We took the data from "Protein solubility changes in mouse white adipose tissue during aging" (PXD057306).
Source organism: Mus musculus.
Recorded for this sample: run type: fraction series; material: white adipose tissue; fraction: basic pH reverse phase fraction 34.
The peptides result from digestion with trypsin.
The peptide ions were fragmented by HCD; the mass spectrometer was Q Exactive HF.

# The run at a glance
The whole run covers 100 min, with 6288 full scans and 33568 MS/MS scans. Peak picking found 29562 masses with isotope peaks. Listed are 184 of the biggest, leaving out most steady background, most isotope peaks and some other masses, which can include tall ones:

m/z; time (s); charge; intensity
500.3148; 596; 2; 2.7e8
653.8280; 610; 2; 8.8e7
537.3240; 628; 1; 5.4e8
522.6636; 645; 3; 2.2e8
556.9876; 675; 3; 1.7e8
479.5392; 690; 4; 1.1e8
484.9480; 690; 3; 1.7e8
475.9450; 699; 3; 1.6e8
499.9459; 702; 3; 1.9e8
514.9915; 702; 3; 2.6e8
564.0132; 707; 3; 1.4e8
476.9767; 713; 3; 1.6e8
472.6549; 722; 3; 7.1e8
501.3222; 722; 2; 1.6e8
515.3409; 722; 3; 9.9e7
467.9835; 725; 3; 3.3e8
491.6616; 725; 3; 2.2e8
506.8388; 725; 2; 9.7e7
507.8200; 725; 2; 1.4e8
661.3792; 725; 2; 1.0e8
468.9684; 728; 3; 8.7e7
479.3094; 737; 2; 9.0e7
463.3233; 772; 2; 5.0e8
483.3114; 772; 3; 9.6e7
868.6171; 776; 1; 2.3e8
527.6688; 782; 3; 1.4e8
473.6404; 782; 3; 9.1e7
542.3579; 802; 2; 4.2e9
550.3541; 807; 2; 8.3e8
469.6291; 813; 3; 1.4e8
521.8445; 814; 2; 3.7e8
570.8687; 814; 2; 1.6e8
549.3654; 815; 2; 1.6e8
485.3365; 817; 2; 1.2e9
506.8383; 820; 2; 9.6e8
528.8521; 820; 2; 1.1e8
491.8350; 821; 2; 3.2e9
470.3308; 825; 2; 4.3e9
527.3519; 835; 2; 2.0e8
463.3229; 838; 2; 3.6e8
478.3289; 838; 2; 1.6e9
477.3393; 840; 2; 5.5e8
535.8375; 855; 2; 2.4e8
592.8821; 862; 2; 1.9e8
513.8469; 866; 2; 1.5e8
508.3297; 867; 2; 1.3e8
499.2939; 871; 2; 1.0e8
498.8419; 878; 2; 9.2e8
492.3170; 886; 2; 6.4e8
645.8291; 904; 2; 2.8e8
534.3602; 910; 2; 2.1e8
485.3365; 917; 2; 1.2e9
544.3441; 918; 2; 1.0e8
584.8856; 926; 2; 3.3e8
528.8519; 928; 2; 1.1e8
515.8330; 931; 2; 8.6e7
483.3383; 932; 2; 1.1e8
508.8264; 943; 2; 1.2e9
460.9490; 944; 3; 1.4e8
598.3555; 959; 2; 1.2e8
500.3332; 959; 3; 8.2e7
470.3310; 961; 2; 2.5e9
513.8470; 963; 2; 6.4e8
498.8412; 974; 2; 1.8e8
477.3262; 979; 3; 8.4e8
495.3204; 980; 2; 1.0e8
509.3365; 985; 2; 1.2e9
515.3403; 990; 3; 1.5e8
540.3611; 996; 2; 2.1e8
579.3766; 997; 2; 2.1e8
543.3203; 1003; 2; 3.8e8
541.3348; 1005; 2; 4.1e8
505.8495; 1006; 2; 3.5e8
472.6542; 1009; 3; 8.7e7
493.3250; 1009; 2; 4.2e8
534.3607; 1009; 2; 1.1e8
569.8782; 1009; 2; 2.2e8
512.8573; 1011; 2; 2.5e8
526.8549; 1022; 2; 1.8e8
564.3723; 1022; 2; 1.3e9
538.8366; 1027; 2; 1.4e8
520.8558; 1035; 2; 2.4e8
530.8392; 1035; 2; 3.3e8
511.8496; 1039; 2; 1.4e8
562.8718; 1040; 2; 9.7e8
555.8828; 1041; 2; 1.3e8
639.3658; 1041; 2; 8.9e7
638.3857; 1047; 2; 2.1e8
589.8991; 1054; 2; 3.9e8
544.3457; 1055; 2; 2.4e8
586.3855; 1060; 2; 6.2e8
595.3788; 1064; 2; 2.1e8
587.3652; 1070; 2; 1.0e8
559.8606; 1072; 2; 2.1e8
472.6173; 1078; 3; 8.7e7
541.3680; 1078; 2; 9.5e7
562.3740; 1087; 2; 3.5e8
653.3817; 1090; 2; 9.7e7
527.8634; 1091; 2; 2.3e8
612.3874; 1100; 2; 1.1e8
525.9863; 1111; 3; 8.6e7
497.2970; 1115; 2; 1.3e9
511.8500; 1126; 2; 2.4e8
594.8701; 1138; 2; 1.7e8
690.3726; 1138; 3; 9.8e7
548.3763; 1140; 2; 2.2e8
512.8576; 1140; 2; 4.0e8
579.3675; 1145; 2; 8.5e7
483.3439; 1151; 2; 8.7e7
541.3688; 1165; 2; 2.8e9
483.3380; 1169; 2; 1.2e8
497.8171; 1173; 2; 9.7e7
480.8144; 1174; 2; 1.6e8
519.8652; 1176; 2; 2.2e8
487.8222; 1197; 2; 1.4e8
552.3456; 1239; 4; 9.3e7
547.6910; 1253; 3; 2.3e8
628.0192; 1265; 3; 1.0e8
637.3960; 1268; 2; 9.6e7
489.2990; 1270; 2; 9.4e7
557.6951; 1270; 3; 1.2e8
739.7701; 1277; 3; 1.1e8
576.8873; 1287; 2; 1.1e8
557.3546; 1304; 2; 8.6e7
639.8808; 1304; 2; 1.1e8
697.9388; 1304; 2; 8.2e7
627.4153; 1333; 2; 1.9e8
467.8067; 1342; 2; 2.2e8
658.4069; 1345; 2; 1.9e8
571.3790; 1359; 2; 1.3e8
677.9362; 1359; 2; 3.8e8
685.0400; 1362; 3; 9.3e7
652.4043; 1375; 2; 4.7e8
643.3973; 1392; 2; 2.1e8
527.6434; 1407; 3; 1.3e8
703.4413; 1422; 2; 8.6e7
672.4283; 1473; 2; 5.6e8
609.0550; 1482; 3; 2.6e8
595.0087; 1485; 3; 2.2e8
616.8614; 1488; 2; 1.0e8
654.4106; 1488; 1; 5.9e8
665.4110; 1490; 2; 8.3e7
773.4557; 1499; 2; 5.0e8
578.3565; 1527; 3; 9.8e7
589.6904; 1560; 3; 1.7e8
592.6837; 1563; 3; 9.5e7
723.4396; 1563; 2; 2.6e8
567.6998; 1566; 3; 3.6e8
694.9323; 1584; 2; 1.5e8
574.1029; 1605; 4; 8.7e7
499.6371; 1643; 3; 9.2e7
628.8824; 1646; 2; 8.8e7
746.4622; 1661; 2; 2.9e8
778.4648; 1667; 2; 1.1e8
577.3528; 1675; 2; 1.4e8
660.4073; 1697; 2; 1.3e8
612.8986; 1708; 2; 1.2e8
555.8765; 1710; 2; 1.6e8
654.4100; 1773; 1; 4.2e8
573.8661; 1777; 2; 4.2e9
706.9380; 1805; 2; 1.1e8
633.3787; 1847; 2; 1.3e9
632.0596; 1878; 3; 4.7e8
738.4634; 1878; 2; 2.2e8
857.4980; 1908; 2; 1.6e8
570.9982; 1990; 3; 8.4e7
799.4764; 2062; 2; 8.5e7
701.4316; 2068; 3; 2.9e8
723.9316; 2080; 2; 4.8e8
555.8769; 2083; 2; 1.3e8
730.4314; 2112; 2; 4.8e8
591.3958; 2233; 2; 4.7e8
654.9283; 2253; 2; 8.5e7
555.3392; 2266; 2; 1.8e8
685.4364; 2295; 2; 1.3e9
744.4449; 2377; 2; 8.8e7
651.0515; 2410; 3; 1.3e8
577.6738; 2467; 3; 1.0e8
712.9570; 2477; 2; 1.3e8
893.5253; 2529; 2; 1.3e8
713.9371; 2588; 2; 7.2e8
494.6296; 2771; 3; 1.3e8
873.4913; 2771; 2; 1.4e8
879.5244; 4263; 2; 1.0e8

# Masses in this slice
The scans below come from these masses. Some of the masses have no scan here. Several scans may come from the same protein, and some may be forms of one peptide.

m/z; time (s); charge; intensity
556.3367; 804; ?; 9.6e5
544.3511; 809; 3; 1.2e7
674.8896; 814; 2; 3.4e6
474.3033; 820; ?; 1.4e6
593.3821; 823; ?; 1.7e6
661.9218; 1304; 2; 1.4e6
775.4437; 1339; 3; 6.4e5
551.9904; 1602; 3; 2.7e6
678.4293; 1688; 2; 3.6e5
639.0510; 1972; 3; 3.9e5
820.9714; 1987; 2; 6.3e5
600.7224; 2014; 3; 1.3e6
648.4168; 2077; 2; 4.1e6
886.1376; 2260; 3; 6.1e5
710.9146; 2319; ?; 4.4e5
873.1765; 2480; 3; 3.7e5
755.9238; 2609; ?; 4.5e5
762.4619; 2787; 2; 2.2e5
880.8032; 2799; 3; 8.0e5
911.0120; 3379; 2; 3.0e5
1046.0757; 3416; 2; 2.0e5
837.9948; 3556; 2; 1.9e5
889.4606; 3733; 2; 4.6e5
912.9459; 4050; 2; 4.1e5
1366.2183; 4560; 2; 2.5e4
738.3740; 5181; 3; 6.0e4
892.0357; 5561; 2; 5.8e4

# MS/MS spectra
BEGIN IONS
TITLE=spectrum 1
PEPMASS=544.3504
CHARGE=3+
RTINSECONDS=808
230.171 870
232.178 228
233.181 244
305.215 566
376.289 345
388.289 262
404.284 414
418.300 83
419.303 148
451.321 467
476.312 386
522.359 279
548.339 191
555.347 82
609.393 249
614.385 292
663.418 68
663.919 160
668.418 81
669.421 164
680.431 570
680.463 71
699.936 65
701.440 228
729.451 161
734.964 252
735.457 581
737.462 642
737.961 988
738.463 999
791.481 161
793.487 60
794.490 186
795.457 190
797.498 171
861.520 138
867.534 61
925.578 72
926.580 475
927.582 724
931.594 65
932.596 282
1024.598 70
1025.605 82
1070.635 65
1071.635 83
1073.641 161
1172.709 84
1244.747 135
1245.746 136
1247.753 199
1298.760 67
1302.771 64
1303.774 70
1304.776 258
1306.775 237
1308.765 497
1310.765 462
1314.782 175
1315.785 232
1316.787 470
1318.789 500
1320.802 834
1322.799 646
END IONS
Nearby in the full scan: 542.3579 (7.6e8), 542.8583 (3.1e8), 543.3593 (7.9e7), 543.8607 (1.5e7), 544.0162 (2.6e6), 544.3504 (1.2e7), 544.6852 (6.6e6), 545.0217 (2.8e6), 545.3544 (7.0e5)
Best match: (tmtpro)-VK(tmtpro)DASAK(tmtpro)
Conf.: secure
Alternative assignments: none
Marked peaks:
305.215: whole tag
376.289: a(1)
404.284: b(1)
451.321: y(1)
476.312: b(3)++
522.359: y(2)
555.347: b(5)++
609.393: y(3)
614.385: y(6)++
680.431: y(4)
795.457: y(5)

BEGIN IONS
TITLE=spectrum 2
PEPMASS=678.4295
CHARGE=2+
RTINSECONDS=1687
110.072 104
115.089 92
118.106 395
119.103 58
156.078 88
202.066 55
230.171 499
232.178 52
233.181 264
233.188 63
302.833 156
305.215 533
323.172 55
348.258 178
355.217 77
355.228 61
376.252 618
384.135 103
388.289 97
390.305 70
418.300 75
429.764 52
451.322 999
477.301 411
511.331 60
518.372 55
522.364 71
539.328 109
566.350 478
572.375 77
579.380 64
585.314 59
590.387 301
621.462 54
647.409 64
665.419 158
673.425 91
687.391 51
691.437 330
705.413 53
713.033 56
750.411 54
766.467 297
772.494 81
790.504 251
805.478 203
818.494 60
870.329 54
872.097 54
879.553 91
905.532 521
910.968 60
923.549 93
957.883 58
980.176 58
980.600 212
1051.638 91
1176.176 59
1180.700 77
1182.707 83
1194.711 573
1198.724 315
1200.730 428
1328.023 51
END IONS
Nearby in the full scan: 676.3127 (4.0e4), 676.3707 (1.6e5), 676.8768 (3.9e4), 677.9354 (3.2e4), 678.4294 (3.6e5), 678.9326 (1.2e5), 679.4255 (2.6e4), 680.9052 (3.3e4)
Best match: (tmtpro)-ATLTVDK(tmtpro)
Conf.: secure
Alternative assignments: none
Marked peaks:
305.215: whole tag
348.258: a(1)
376.252: b(1)
451.322: y(1)
477.301: b(2)
566.350: y(2)
572.375: b(3)-H2O
590.387: b(3)
647.409: y(3)-H2O
665.419: y(3)
673.425: b(4)-H2O
691.437: b(4)
766.467: y(4)
772.494: b(5)-H2O
790.504: b(5)
879.553: y(5)
905.532: b(6)
980.600: y(6)

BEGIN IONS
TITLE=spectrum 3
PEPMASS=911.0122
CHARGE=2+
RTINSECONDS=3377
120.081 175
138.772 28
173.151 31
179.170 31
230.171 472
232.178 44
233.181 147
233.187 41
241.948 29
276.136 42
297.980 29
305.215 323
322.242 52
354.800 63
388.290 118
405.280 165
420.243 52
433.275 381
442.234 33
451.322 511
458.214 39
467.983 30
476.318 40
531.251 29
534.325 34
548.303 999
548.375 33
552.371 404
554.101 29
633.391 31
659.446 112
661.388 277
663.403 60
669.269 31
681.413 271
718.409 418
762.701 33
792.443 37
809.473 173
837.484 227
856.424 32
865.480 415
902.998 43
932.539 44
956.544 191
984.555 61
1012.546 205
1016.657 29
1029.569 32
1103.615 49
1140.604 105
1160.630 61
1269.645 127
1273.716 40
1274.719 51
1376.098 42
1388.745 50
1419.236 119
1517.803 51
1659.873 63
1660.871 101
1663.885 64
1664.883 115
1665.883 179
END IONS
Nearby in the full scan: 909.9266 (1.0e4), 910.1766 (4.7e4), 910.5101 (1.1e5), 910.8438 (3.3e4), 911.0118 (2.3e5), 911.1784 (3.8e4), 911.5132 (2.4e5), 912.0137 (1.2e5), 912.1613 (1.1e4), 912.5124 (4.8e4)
Best match: (tmtpro)-QDLGFFQETK(tmtpro)
Conf.: secure
Alternative assignments: none
Marked peaks:
120.081: Imm-F
276.136: int. FQ
305.215: whole tag
405.280: a(1)
433.275: b(1)
451.322: y(1)
548.303: b(2)
552.371: y(2)
633.391: a(3)
661.388: b(3)
663.403: y(3)-H2O
681.413: y(3)
718.409: b(4)
792.443: y(4)-NH3
809.473: y(4)
837.484: a(5)
865.480: b(5)
956.544: y(5)
984.555: a(6)
1012.546: b(6)
1103.615: y(6)
1140.604: b(7)
1160.630: y(7)
1269.645: b(8)
1273.716: y(8)
1274.719: y(8) iso1
1388.745: y(9)

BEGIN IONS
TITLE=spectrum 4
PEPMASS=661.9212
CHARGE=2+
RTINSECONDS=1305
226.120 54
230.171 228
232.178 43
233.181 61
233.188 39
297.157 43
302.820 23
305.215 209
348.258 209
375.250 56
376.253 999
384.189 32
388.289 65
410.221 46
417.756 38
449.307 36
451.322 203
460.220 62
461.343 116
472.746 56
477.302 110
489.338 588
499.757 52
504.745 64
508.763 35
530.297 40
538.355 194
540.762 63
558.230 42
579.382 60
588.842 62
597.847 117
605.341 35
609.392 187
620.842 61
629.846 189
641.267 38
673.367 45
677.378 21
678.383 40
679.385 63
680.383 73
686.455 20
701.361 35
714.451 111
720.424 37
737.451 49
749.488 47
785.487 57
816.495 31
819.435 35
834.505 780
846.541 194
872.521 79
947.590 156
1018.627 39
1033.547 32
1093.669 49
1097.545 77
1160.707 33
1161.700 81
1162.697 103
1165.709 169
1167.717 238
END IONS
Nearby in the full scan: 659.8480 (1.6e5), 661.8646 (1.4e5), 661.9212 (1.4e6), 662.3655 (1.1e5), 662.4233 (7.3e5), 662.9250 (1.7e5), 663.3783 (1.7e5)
Best match: (tmtpro)-ALPQASK(tmtpro)
Conf.: secure
Alternative assignments: none
Marked peaks:
226.120: int. PQ
297.157: int. PQA
305.215: whole tag
348.258: a(1)
376.253: b(1)
384.189: int. PQAS
417.756: y(5)++
451.322: y(1)
461.343: a(2)
489.338: b(2)
538.355: y(2)
609.392: y(3)
686.455: a(4)
714.451: b(4)
720.424: y(4)-NH3
737.451: y(4)
785.487: b(5)
816.495: y(5)-H2O
834.505: y(5)
872.521: b(6)
947.590: y(6)

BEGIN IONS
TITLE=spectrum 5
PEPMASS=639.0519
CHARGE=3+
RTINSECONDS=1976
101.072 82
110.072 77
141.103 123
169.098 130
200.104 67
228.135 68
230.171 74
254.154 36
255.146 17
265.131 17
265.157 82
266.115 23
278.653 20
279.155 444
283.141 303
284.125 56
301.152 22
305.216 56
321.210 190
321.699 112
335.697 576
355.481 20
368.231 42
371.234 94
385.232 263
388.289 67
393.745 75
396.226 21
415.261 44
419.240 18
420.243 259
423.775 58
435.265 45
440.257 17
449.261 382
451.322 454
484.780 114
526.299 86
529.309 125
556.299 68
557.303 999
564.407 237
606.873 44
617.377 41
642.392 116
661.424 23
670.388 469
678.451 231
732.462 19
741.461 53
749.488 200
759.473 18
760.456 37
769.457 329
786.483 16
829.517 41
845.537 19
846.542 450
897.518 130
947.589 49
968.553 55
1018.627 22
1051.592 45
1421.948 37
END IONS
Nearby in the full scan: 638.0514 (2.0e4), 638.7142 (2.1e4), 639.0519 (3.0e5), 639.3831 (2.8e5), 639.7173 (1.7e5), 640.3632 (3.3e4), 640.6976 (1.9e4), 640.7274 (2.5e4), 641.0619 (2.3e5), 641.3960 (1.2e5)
Best match: (tmtpro)-DHLVQATPANLK(tmtpro)
Conf.: secure
Alternative assignments: none
Marked peaks:
101.072: Imm-Q
110.072: Imm-H
141.103: int. PA-CO
169.098: int. PA
200.104: int. QA
228.135: int. VQ
279.155: b(2)++
283.141: int. PAN
301.152: int. QAT
305.216: whole tag
335.697: b(3)++
385.232: b(4)++
396.226: int. PANL
415.261: y(5)-NH3++
420.243: b(1)
423.775: y(5)++
440.257: b(5)-H2O++
449.261: b(5)++
451.322: y(1)
484.780: b(6)++
526.299: b(7)-H2O++
529.309: a(2)
557.303: b(2)
564.407: y(2)
642.392: a(3)
661.424: y(3)-NH3
670.388: b(3)
678.451: y(3)
732.462: y(4)-NH3
741.461: a(4)
749.488: y(4)
769.457: b(4)
829.517: y(5)-NH3
846.542: y(5)
897.518: b(5)
947.589: y(6)
968.553: b(6)
1018.627: y(7)
1051.592: b(7)-H2O

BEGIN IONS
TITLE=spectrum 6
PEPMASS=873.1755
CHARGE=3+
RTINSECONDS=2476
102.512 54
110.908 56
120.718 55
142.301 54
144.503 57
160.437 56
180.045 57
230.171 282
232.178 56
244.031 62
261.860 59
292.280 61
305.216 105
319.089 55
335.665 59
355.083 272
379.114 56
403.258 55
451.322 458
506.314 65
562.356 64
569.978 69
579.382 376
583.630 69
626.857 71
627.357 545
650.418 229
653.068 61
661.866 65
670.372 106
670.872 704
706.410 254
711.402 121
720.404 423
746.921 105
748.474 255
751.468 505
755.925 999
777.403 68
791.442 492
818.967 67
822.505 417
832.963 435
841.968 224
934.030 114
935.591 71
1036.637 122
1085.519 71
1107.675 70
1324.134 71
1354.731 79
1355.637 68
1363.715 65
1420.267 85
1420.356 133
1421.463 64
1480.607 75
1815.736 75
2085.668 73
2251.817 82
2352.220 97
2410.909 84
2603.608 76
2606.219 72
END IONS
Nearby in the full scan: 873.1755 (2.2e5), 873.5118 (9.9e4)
Best match: (tmtpro)-K(tmtpro)GSEQDSVAATLATAQK(tmtpro)
Conf.: secure
Alternative assignments: none
Marked peaks:
305.216: whole tag
451.322: y(1)
562.356: y(2)-NH3
579.382: y(2)
627.357: b(6)++
650.418: y(3)
661.866: b(7)-H2O++
670.872: b(7)++
711.402: b(8)-H2O++
720.404: b(8)++
746.921: b(9)-H2O++
751.468: y(4)
755.925: b(9)++
791.442: b(10)++
822.505: y(5)
832.963: b(11)-H2O++
841.968: b(11)++
934.030: b(13)++
935.591: y(6)
1036.637: y(7)
1107.675: y(8)

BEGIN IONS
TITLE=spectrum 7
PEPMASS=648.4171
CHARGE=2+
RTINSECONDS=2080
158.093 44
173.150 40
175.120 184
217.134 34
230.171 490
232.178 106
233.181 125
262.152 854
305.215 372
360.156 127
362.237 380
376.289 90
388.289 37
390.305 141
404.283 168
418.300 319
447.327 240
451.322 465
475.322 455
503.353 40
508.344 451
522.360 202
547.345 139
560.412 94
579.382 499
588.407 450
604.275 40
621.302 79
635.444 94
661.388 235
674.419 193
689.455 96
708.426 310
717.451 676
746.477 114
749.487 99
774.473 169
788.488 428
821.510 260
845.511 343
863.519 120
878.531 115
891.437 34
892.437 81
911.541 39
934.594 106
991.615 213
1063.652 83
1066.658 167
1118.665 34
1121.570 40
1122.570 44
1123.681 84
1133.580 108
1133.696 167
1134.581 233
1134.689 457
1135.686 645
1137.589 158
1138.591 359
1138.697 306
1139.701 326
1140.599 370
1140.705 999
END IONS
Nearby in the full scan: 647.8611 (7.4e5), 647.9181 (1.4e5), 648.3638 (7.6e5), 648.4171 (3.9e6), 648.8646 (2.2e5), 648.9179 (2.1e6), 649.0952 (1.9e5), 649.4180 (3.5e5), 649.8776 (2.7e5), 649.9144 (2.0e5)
Best match: (tmtpro)-GLLEAGK(tmtpro)
Conf.: probable
Alternative assignments: (tmtpro)-GILEAGK(tmtpro) (outside chance)
Leucine and isoleucine cannot be told apart here.
Marked peaks (top candidate):
305.215: whole tag
362.237: b(1)
447.327: a(2)
451.322: y(1)
475.322: b(2)
508.344: y(2)
560.412: a(3)
579.382: y(3)
588.407: b(3)
689.455: a(4)
708.426: y(4)
717.451: b(4)
788.488: b(5)
821.510: y(5)
845.511: b(6)
934.594: y(6)

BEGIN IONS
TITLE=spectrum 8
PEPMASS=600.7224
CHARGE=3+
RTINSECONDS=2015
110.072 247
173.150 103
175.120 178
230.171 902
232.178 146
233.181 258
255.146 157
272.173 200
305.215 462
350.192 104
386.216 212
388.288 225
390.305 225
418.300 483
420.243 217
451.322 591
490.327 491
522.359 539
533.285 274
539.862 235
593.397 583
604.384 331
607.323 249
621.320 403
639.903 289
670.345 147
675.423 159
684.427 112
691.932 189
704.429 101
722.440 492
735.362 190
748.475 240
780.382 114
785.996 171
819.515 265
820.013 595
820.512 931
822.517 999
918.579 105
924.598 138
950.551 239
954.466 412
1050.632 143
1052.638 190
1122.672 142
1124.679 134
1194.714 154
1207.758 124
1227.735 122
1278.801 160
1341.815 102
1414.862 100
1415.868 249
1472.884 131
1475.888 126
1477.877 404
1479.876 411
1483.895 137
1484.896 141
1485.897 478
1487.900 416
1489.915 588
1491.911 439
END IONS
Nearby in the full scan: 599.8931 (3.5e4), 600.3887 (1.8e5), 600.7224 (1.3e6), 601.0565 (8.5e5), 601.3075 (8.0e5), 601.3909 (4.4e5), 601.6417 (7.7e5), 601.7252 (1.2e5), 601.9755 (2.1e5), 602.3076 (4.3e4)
Best match: (tmtpro)-LK(tmtpro)EVEAAK(tmtpro)
Conf.: secure
Alternative assignments: none
Marked peaks:
305.215: whole tag
390.305: a(1)
418.300: b(1)
451.322: y(1)
490.327: b(3)++
522.359: y(2)
539.862: b(4)++
593.397: y(3)
604.384: b(5)++
639.903: b(6)++
675.423: b(7)++
691.932: y(7)++
704.429: y(4)-H2O
722.440: y(4)
950.551: y(6)
1207.758: b(5)
1278.801: b(6)

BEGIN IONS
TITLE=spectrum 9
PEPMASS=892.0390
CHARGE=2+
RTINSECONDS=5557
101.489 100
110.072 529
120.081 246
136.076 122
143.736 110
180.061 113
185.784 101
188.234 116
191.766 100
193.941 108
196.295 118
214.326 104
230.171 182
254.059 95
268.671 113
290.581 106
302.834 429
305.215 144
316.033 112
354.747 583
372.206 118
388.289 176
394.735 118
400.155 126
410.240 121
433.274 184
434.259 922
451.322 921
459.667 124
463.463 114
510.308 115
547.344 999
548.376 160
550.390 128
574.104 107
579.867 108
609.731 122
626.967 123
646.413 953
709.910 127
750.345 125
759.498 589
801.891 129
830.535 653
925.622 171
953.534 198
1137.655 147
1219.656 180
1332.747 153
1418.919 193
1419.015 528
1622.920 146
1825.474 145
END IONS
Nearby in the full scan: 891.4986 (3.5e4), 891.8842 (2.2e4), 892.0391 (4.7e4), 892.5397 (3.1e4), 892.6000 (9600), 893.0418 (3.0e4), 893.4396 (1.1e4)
Best match: (tmtpro)-ELVIAMEELK(tmtpro)
Conf.: secure
Alternative assignments: none
Marked peaks:
305.215: whole tag
434.259: b(1)
451.322: y(1)
547.344: b(2)
646.413: b(3)
759.498: b(4)
830.535: b(5)
953.534: y(5)
1137.655: y(7)
1219.656: b(8)
1332.747: b(9)

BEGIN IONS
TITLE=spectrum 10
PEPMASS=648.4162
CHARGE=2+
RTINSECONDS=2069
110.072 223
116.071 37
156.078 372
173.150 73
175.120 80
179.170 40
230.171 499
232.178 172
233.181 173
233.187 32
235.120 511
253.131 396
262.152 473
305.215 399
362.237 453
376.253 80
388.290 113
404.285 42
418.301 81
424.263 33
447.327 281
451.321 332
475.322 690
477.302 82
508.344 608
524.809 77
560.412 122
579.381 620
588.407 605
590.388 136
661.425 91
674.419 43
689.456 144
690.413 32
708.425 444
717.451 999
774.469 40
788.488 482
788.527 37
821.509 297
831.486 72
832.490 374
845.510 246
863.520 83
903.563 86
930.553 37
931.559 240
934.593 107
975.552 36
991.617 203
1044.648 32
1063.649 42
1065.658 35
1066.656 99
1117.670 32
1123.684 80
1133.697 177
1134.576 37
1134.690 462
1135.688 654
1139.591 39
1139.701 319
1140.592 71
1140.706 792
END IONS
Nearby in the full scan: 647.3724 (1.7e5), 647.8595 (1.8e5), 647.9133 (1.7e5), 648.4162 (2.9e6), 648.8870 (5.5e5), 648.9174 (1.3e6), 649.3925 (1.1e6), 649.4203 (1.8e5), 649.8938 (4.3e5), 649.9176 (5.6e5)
Same precursor as scan 7 and at about the same time. The peaks in common include that scan's b(5), b(6), y(1), y(2), y(3), y(4), y(5) and y(6).
Best match: (tmtpro)-GLLEAGK(tmtpro)
Conf.: probable
Alternative assignments: (tmtpro)-GILEAGK(tmtpro) (outside chance)
Leucine and isoleucine cannot be told apart here.
Marked peaks (top candidate):
305.215: whole tag
362.237: b(1)
447.327: a(2)
451.321: y(1)
475.322: b(2)
508.344: y(2)
560.412: a(3)
579.381: y(3)
588.407: b(3)
689.456: a(4)
690.413: y(4)-H2O
708.425: y(4)
717.451: b(4)
788.488: b(5)
821.509: y(5)
845.510: b(6)
934.593: y(6)

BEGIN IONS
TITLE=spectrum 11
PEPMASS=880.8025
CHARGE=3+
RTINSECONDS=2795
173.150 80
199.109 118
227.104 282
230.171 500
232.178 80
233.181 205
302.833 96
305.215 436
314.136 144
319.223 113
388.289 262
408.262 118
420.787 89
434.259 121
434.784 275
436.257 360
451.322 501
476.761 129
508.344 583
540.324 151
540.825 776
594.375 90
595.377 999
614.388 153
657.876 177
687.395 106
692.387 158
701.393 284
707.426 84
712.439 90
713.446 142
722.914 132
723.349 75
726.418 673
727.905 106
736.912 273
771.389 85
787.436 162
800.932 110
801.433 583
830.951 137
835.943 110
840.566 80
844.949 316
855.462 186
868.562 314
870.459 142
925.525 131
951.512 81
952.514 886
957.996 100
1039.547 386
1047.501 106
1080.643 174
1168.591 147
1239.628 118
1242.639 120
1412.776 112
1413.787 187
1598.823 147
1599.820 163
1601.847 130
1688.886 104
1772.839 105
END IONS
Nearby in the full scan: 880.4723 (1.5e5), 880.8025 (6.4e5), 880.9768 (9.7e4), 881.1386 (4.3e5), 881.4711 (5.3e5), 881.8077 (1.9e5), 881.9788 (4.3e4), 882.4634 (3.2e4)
Best match: (tmtpro)-MK(tmtpro)PDFSSAESPEMSGK(tmtpro)
Conf.: secure
Alternative assignments: none
Marked peaks:
199.109: int. PE-CO
227.104: int. PE
305.215: whole tag
314.136: int. ESP
408.262: a(1)
434.784: b(2)++
436.257: b(1)
451.322: y(1)
476.761: y(6)++
508.344: y(2)
540.825: b(4)++
595.377: y(3)
657.876: b(6)++
692.387: b(7)-H2O++
701.393: b(7)++
726.418: y(4)
727.905: b(8)-H2O++
736.912: b(8)++
801.433: b(9)++
835.943: b(10)-H2O++
840.566: a(2)
844.949: b(10)++
855.462: y(5)
868.562: b(2)
952.514: y(6)
957.996: b(12)++
1039.547: y(7)
1080.643: b(4)
1168.591: y(8)
1239.628: y(9)
1601.847: b(9)
1688.886: b(10)
1772.839: y(14)

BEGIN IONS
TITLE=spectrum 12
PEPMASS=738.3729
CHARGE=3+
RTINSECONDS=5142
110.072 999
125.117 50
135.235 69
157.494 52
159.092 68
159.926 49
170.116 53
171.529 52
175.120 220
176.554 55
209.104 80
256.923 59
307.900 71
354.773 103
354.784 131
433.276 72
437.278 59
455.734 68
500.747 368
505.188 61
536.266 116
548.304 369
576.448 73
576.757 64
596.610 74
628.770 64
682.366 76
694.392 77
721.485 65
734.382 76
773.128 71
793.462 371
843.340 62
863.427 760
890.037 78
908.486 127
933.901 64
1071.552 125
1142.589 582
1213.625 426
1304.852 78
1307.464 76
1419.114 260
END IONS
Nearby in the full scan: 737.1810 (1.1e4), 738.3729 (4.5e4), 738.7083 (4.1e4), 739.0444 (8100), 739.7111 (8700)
Best match: (tmtpro)-QDWEHAAYDVSFATIR
Conf.: secure
Alternative assignments: none
Marked peaks:
110.072: Imm-H
159.092: Imm-W
175.120: y(1)
209.104: int. HA
433.276: b(1)
500.747: b(5)++
536.266: b(6)++
548.304: b(2)
694.392: y(6)
734.382: b(3)
793.462: y(7)
863.427: b(4)
908.486: y(8)
1071.552: y(9)
1142.589: y(10)
1213.625: y(11)

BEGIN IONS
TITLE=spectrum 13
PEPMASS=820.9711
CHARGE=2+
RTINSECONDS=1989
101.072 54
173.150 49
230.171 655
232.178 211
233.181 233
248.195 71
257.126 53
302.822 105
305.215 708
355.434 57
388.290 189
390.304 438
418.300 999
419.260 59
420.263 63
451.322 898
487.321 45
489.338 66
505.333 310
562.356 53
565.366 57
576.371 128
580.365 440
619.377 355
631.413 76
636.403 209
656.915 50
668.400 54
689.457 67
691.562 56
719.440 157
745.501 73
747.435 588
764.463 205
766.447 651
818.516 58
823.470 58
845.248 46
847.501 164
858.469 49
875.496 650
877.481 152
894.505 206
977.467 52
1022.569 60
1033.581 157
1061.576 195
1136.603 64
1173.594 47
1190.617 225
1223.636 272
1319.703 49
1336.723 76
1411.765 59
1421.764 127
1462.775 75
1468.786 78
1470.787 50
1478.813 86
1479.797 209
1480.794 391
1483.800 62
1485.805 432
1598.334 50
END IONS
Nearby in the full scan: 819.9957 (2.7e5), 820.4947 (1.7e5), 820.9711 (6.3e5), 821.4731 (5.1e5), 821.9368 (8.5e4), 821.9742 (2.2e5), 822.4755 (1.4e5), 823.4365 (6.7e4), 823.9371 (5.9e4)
Best match: (tmtpro)-LSNQQWEK(tmtpro)
Conf.: secure
Alternative assignments: none
Marked peaks:
101.072: Imm-Q
257.126: int. QQ
305.215: whole tag
390.304: a(1)
418.300: b(1)
451.322: y(1)
487.321: b(2)-H2O
505.333: b(2)
562.356: y(2)-H2O
580.365: y(2)
619.377: b(3)
719.440: a(4)
747.435: b(4)
766.447: y(3)
847.501: a(5)
858.469: b(5)-NH3
875.496: b(5)
877.481: y(4)-NH3
894.505: y(4)
1022.569: y(5)
1033.581: a(6)
1061.576: b(6)
1136.603: y(6)
1173.594: b(7)-NH3
1190.617: b(7)
1223.636: y(7)

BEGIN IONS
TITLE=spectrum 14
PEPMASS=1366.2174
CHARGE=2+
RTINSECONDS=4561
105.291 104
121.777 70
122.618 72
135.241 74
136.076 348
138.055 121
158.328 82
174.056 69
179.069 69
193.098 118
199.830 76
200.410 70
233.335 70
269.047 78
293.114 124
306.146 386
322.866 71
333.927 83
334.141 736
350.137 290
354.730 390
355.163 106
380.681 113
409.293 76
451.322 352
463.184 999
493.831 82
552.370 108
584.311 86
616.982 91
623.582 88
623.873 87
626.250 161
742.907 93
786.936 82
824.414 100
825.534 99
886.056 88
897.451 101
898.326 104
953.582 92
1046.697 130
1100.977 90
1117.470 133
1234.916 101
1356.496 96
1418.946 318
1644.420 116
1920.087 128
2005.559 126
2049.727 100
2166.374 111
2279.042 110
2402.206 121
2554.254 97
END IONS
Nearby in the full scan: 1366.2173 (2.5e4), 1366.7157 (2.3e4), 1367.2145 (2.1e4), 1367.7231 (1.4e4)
Best match: (ac)-AGYEYVSPEQLSGFDK(tmtpro)YK(tmtpro)
Conf.: probable
Alternative assignments: none
Marked peaks:
136.076: Imm-Y
306.146: a(3)
334.141: b(3)
350.137: int. GYE
355.163: int. PEQ
451.322: y(1)
463.184: b(4)
626.250: b(5)
1046.697: y(3)
1920.087: y(11)

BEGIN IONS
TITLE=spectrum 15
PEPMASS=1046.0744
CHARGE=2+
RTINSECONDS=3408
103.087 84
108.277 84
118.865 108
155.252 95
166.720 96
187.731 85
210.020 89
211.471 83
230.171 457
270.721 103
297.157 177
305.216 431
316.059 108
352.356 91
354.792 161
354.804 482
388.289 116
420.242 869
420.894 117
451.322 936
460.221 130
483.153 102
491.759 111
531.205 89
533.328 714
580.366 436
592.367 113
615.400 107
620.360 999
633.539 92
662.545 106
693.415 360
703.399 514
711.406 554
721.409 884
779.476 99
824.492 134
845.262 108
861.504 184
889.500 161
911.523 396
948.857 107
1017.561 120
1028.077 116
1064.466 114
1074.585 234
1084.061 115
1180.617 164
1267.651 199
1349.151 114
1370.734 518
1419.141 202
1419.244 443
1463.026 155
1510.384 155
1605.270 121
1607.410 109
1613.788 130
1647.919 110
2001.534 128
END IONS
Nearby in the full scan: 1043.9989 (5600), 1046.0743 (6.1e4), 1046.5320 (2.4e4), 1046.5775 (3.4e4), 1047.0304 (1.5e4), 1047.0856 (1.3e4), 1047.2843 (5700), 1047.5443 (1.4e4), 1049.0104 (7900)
Best match: (tmtpro)-DLSTPAQYSLMEK(tmtpro)
Conf.: secure
Alternative assignments: none
Marked peaks:
297.157: int. PAQ
305.216: whole tag
420.242: b(1)
451.322: y(1)
460.221: int. PAQY
533.328: b(2)
580.366: y(2)
592.367: a(3)
620.360: b(3)
693.415: a(4)
703.399: b(4)-H2O
711.406: y(3)
721.409: b(4)
824.492: y(4)
861.504: a(6)
889.500: b(6)
911.523: y(5)
1017.561: b(7)
1074.585: y(6)
1180.617: b(8)
1267.651: b(9)
1370.734: y(9)

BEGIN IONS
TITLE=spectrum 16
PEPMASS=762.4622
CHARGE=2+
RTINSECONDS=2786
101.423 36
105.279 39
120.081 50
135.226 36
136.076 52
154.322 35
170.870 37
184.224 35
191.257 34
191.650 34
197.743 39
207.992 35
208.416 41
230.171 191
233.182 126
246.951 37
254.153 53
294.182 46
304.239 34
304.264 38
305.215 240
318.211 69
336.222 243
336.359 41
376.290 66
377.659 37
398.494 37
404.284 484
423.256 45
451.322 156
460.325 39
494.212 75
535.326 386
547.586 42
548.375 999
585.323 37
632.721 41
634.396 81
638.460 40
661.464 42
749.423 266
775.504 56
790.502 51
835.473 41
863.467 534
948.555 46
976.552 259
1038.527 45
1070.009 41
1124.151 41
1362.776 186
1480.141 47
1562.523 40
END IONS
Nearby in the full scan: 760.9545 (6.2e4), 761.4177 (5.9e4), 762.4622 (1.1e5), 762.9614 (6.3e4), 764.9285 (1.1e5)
Best match: (tmtpro)-VMVDNIPK(tmtpro)
Conf.: secure
Alternative assignments: none
Marked peaks:
305.215: whole tag
376.290: a(1)
404.284: b(1)
451.322: y(1)
535.326: b(2)
548.375: y(2)
634.396: b(3)
661.464: y(3)
749.423: b(4)
775.504: y(4)
835.473: a(5)
863.467: b(5)
948.555: a(6)
976.552: b(6)

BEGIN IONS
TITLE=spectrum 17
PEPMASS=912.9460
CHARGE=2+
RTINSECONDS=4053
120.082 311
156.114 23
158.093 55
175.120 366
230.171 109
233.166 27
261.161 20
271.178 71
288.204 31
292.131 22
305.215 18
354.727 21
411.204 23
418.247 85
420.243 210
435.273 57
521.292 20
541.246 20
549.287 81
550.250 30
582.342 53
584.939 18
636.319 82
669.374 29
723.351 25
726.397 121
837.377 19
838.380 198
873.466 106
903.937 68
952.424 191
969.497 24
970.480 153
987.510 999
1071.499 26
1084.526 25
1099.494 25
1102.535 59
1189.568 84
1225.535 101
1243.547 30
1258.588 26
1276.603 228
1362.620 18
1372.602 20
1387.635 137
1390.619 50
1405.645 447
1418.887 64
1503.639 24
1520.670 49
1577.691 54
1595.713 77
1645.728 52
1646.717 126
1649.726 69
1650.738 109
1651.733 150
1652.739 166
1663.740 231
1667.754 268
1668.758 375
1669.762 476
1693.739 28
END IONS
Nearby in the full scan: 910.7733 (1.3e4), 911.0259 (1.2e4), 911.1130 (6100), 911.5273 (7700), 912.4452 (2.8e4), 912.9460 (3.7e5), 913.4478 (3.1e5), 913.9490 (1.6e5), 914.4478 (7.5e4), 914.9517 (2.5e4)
Best match: (tmtpro)-DESSDNFGSFFLR
Conf.: secure
Alternative assignments: none
Marked peaks:
120.082: Imm-F
158.093: y(1)-NH3
175.120: y(1)
233.166: int. FL-CO
261.161: int. FL
271.178: y(2)-NH3
288.204: y(2)
292.131: int. FGS
305.215: whole tag
418.247: y(3)-NH3
420.243: b(1)
435.273: y(3)
521.292: a(2)
549.287: b(2)
582.342: y(4)
636.319: b(3)
669.374: y(5)
723.351: b(4)
726.397: y(6)
838.380: b(5)
873.466: y(7)
903.937: parent-H2O++
952.424: b(6)
969.497: y(8)-H2O
970.480: y(8)-NH3
987.510: y(8)
1071.499: a(7)
1084.526: y(9)-H2O
1099.494: b(7)
1102.535: y(9)
1189.568: y(10)
1225.535: b(9)-H2O
1243.547: b(9)
1258.588: y(11)-H2O
1276.603: y(11)
1362.620: a(10)
1372.602: b(10)-H2O
1387.635: y(12)-H2O
1390.619: b(10)
1405.645: y(12)
1520.670: b(11)-NH3

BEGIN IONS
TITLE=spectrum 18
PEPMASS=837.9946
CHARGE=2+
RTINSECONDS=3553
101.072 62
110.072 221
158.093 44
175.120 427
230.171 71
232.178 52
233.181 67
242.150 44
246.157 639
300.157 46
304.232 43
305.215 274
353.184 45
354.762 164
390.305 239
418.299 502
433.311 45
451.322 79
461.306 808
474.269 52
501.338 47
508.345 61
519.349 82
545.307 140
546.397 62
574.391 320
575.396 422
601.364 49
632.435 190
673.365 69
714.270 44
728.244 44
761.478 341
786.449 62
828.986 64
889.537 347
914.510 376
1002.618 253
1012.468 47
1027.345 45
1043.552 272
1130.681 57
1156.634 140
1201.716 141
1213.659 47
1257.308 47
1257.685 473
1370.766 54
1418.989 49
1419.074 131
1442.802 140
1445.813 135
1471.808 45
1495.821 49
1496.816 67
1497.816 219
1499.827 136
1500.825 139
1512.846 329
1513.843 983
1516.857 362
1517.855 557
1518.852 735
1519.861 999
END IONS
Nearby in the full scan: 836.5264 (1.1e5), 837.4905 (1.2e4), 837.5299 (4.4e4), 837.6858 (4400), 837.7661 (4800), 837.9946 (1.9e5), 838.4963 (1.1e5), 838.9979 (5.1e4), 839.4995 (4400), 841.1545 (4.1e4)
Best match: (tmtpro)-LTLEQLQAVEAR
Conf.: secure
Alternative assignments: none
Marked peaks:
101.072: Imm-Q
158.093: y(1)-NH3
175.120: y(1)
246.157: y(2)
300.157: int. AVE
305.215: whole tag
390.305: a(1)
418.299: b(1)
474.269: y(4)
501.338: b(2)-H2O
519.349: b(2)
545.307: y(5)
632.435: b(3)
673.365: y(6)
761.478: b(4)
786.449: y(7)
828.986: parent-H2O++
889.537: b(5)
914.510: y(8)
1002.618: b(6)
1043.552: y(9)
1130.681: b(7)
1156.634: y(10)
1201.716: b(8)
1257.685: y(11)

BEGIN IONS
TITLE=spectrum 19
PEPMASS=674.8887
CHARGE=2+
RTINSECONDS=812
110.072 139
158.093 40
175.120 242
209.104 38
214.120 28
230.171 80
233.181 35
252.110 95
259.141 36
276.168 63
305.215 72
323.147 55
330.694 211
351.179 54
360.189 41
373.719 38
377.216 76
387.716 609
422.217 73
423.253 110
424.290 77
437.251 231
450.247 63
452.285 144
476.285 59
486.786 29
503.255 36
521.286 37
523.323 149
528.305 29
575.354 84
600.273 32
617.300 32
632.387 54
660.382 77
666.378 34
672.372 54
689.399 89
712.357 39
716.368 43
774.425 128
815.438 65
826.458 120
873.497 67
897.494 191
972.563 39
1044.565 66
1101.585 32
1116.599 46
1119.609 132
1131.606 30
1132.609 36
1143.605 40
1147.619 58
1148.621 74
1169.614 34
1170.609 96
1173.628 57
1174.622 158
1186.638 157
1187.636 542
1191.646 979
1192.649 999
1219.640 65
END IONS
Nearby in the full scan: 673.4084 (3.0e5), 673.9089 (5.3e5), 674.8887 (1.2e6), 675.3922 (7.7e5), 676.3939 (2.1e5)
Best match: (tmtpro)-FAHNVVTTR
Conf.: secure
Alternative assignments: none
Marked peaks:
110.072: Imm-H
158.093: y(1)-NH3
175.120: y(1)
259.141: y(2)-NH3
276.168: y(2)
305.215: whole tag
323.147: int. AHN
351.179: int. HNV
360.189: y(3)-NH3
377.216: y(3)
387.716: b(4)++
422.217: int. AHNV
424.290: a(1)
437.251: b(5)++
450.247: int. HNVV
452.285: b(1)
476.285: y(4)
486.786: b(6)++
523.323: b(2)
528.305: b(7)-H2O++
575.354: y(5)
632.387: a(3)
660.382: b(3)
666.378: parent-NH3++
672.372: y(6)-NH3
689.399: y(6)
774.425: b(4)
826.458: y(7)
873.497: b(5)
897.494: y(8)
972.563: b(6)

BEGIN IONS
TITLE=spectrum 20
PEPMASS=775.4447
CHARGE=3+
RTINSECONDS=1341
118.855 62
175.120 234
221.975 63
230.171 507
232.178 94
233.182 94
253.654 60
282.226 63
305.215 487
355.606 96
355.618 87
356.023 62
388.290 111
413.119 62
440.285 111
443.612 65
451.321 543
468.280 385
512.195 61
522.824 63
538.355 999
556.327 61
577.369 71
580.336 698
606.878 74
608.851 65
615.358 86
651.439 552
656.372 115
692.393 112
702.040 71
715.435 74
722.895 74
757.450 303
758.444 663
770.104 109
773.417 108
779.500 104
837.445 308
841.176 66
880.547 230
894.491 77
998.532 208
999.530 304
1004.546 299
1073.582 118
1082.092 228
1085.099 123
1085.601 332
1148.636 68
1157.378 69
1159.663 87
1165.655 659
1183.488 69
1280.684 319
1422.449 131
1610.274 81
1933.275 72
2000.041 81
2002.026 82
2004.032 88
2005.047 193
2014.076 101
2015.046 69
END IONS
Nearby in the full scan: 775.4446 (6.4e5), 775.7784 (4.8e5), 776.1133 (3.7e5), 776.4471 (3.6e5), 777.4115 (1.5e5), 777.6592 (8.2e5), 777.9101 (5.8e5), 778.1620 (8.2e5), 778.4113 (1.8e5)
Best match: (tmtpro)-YSGK(tmtpro)DGNNTQLSK(tmtpro)
Conf.: secure
Alternative assignments: none
Marked peaks:
305.215: whole tag
440.285: a(1)
451.321: y(1)
468.280: b(1)
522.824: b(4)++
538.355: y(2)
577.369: int. SGK(tmtpro)
580.336: b(5)++
608.851: b(6)++
651.439: y(3)
692.393: int. SGK(tmtpro)D
722.895: b(8)++
773.417: b(9)++
779.500: y(4)
837.445: b(10)++
880.547: y(5)
1148.636: y(8)-NH3
1159.663: b(5)
1165.655: y(8)
1280.684: y(9)

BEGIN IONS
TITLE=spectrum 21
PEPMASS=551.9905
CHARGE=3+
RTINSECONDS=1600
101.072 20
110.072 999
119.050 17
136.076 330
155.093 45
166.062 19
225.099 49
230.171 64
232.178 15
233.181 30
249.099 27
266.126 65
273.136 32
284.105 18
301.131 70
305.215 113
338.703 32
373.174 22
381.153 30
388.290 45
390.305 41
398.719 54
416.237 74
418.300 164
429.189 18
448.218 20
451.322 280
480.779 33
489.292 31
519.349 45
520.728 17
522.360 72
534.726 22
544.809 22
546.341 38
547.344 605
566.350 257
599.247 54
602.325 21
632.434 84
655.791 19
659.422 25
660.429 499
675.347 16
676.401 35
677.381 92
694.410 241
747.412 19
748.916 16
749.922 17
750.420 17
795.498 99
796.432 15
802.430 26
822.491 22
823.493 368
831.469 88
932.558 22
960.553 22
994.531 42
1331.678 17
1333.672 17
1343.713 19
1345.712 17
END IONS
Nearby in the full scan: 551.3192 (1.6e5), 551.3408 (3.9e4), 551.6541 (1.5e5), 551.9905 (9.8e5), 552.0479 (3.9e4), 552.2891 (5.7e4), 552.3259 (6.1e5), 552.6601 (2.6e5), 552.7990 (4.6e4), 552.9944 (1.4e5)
Best match: (tmtpro)-LEIYHQDK(tmtpro)
Conf.: secure
Alternative assignments: none
Marked peaks:
101.072: Imm-Q
110.072: Imm-H
136.076: Imm-Y
266.126: int. HQ
273.136: int. YH-CO
301.131: int. YH
305.215: whole tag
338.703: y(3)-H2O++
381.153: int. HQD
390.305: a(1)
416.237: y(4)++
418.300: b(1)
429.189: int. YHQ
451.322: y(1)
480.779: b(5)++
519.349: a(2)
544.809: b(6)++
547.344: b(2)
566.350: y(2)
602.325: b(7)++
632.434: a(3)
660.429: b(3)
676.401: y(3)-H2O
677.381: y(3)-NH3
694.410: y(3)
795.498: a(4)
823.493: b(4)
831.469: y(4)
932.558: a(5)
960.553: b(5)
994.531: y(5)

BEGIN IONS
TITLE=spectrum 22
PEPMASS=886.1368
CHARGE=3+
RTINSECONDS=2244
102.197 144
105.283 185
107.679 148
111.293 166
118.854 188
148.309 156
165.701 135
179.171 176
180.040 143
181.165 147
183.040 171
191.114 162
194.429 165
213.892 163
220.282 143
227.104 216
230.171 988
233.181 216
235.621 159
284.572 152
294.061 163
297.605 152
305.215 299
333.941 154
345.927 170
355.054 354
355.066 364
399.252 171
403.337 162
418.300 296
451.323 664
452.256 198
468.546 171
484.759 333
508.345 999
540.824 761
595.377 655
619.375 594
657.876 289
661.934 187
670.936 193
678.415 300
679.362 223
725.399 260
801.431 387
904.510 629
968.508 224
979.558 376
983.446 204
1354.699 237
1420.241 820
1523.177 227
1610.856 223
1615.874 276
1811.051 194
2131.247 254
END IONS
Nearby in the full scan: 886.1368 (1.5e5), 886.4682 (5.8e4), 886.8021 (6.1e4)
Relative to scan 11, this peptide measures about 16.00 Da heavier. The peaks in common include that scan's b(4)++, b(6)++, b(9)++, y(1), y(2) and y(3). Moved by the same mass, divided by the ion's charge: that scan's y(6) to 968.508, y(6)++ to 484.759.
Best match: (tmtpro)-MK(tmtpro)PDFSSAESPEM(ox)SGK(tmtpro)
Conf.: probable
Alternative assignments: none
Marked peaks:
305.215: whole tag
451.323: y(1)
484.759: y(6)++
508.345: y(2)
540.824: b(4)++
595.377: y(3)
657.876: b(6)++
678.415: y(4)-CH4SO
801.431: b(9)++
904.510: y(6)-CH4SO
968.508: y(6)

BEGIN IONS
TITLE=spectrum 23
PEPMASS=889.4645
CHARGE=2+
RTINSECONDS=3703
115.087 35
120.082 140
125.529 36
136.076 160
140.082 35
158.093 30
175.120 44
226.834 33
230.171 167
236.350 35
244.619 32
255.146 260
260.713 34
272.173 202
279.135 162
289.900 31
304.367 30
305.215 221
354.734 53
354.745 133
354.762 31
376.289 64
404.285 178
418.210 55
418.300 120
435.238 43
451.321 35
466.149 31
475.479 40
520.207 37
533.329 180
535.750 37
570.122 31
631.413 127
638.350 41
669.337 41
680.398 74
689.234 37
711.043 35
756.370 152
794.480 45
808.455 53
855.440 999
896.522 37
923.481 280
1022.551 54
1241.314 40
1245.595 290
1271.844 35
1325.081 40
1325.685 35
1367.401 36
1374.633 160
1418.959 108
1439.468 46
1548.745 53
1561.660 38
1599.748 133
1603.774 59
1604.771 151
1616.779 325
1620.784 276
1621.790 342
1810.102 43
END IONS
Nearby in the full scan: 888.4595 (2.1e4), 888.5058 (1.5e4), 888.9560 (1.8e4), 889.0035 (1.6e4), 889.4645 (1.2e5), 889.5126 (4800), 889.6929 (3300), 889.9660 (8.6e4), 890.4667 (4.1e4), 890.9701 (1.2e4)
Best match: (tmtpro)-VEFQDVSFSYPR
Conf.: secure
Alternative assignments: none
Marked peaks:
120.082: Imm-F
136.076: Imm-Y
158.093: y(1)-NH3
175.120: y(1)
255.146: y(2)-NH3
272.173: y(2)
305.215: whole tag
376.289: a(1)
404.285: b(1)
418.210: y(3)-NH3
435.238: y(3)
520.207: int. EFQD
533.329: b(2)
669.337: y(5)
680.398: b(3)
756.370: y(6)
808.455: b(4)
855.440: y(7)
923.481: b(5)
1022.551: b(6)
1245.595: y(10)
1325.685: b(9)-H2O
1374.633: y(11)

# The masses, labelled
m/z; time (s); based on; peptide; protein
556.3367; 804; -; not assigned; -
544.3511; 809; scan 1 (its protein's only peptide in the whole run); (tmtpro)-VK(tmtpro)DASAK(tmtpro); Snx6 (rests on one peptide)
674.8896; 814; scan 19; (tmtpro)-FAHNVVTTR; Itih3
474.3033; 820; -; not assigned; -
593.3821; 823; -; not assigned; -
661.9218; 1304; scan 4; (tmtpro)-ALPQASK(tmtpro); Cc2d1b (or a close relative)
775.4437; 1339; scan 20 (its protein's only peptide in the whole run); (tmtpro)-YSGK(tmtpro)DGNNTQLSK(tmtpro); S100a11 (rests on one peptide)
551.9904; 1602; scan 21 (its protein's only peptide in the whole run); (tmtpro)-LEIYHQDK(tmtpro); Tex264 (rests on one peptide)
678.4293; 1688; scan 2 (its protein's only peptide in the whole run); (tmtpro)-ATLTVDK(tmtpro); Igh (or a close relative) (rests on one peptide)
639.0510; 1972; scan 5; (tmtpro)-DHLVQATPANLK(tmtpro); Itih3
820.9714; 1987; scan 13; (tmtpro)-LSNQQWEK(tmtpro); Cd1d1 (or a close relative)
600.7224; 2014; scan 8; (tmtpro)-LK(tmtpro)EVEAAK(tmtpro); Pacsin2
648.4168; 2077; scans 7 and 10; (tmtpro)-GLLEAGK(tmtpro); Cd1d1 (or a close relative)
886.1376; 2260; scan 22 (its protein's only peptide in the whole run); (tmtpro)-MK(tmtpro)PDFSSAESPEM(ox)SGK(tmtpro); Dhrs1 (rests on one peptide)
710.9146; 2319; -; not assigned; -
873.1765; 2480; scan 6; (tmtpro)-K(tmtpro)GSEQDSVAATLATAQK(tmtpro); Cc2d1b
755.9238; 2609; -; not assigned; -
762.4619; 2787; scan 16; (tmtpro)-VMVDNIPK(tmtpro); Exoc6b
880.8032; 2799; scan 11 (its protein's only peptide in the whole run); (tmtpro)-MK(tmtpro)PDFSSAESPEMSGK(tmtpro); Dhrs1 (rests on one peptide)
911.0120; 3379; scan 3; (tmtpro)-QDLGFFQETK(tmtpro); Tap2
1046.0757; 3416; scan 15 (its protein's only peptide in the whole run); (tmtpro)-DLSTPAQYSLMEK(tmtpro); Rab34 (rests on one peptide)
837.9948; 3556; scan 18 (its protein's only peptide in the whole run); (tmtpro)-LTLEQLQAVEAR; Nudt16 (rests on one peptide)
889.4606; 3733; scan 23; (tmtpro)-VEFQDVSFSYPR; Tap2
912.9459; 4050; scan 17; (tmtpro)-DESSDNFGSFFLR; Lrpprc
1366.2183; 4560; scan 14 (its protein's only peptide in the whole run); (ac)-AGYEYVSPEQLSGFDK(tmtpro)YK(tmtpro); Selenoi (rests on one peptide)
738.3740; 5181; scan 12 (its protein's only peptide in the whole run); (tmtpro)-QDWEHAAYDVSFATIR; Stat1 (rests on one peptide)
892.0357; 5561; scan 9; (tmtpro)-ELVIAMEELK(tmtpro); Exoc6b

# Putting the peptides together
- Scans 3 and 23: 2 peptides of Antigen peptide transporter 2 (Tap2, P36371). These scans cover residues 235-244 and 467-478 of its 702 residues.
- Scans 4 and 6: 2 peptides of Coiled-coil and C2 domain-containing protein 1B (Cc2d1b, Q8BRN9). These scans cover residues 340-346 and 453-469 of its 848 residues. 1 of the peptides could also come from a close relative.
- Scans 5 and 19: 2 peptides of Inter-alpha-trypsin inhibitor heavy chain H3 (Itih3, Q61704). These scans cover residues 58-66 and 334-345 of its 889 residues.
- Scans 7, 10 and 13: 2 peptides of Antigen-presenting glycoprotein CD1d1 (Cd1d1, P11609). These scans cover residues 76-83 and 192-198 of its 336 residues. Each could also come from a close relative.
- Scans 9 and 16: 2 peptides of Exocyst complex component 6B (Exoc6b, A6H5Z3). These scans cover residues 108-117 and 181-188 of its 810 residues.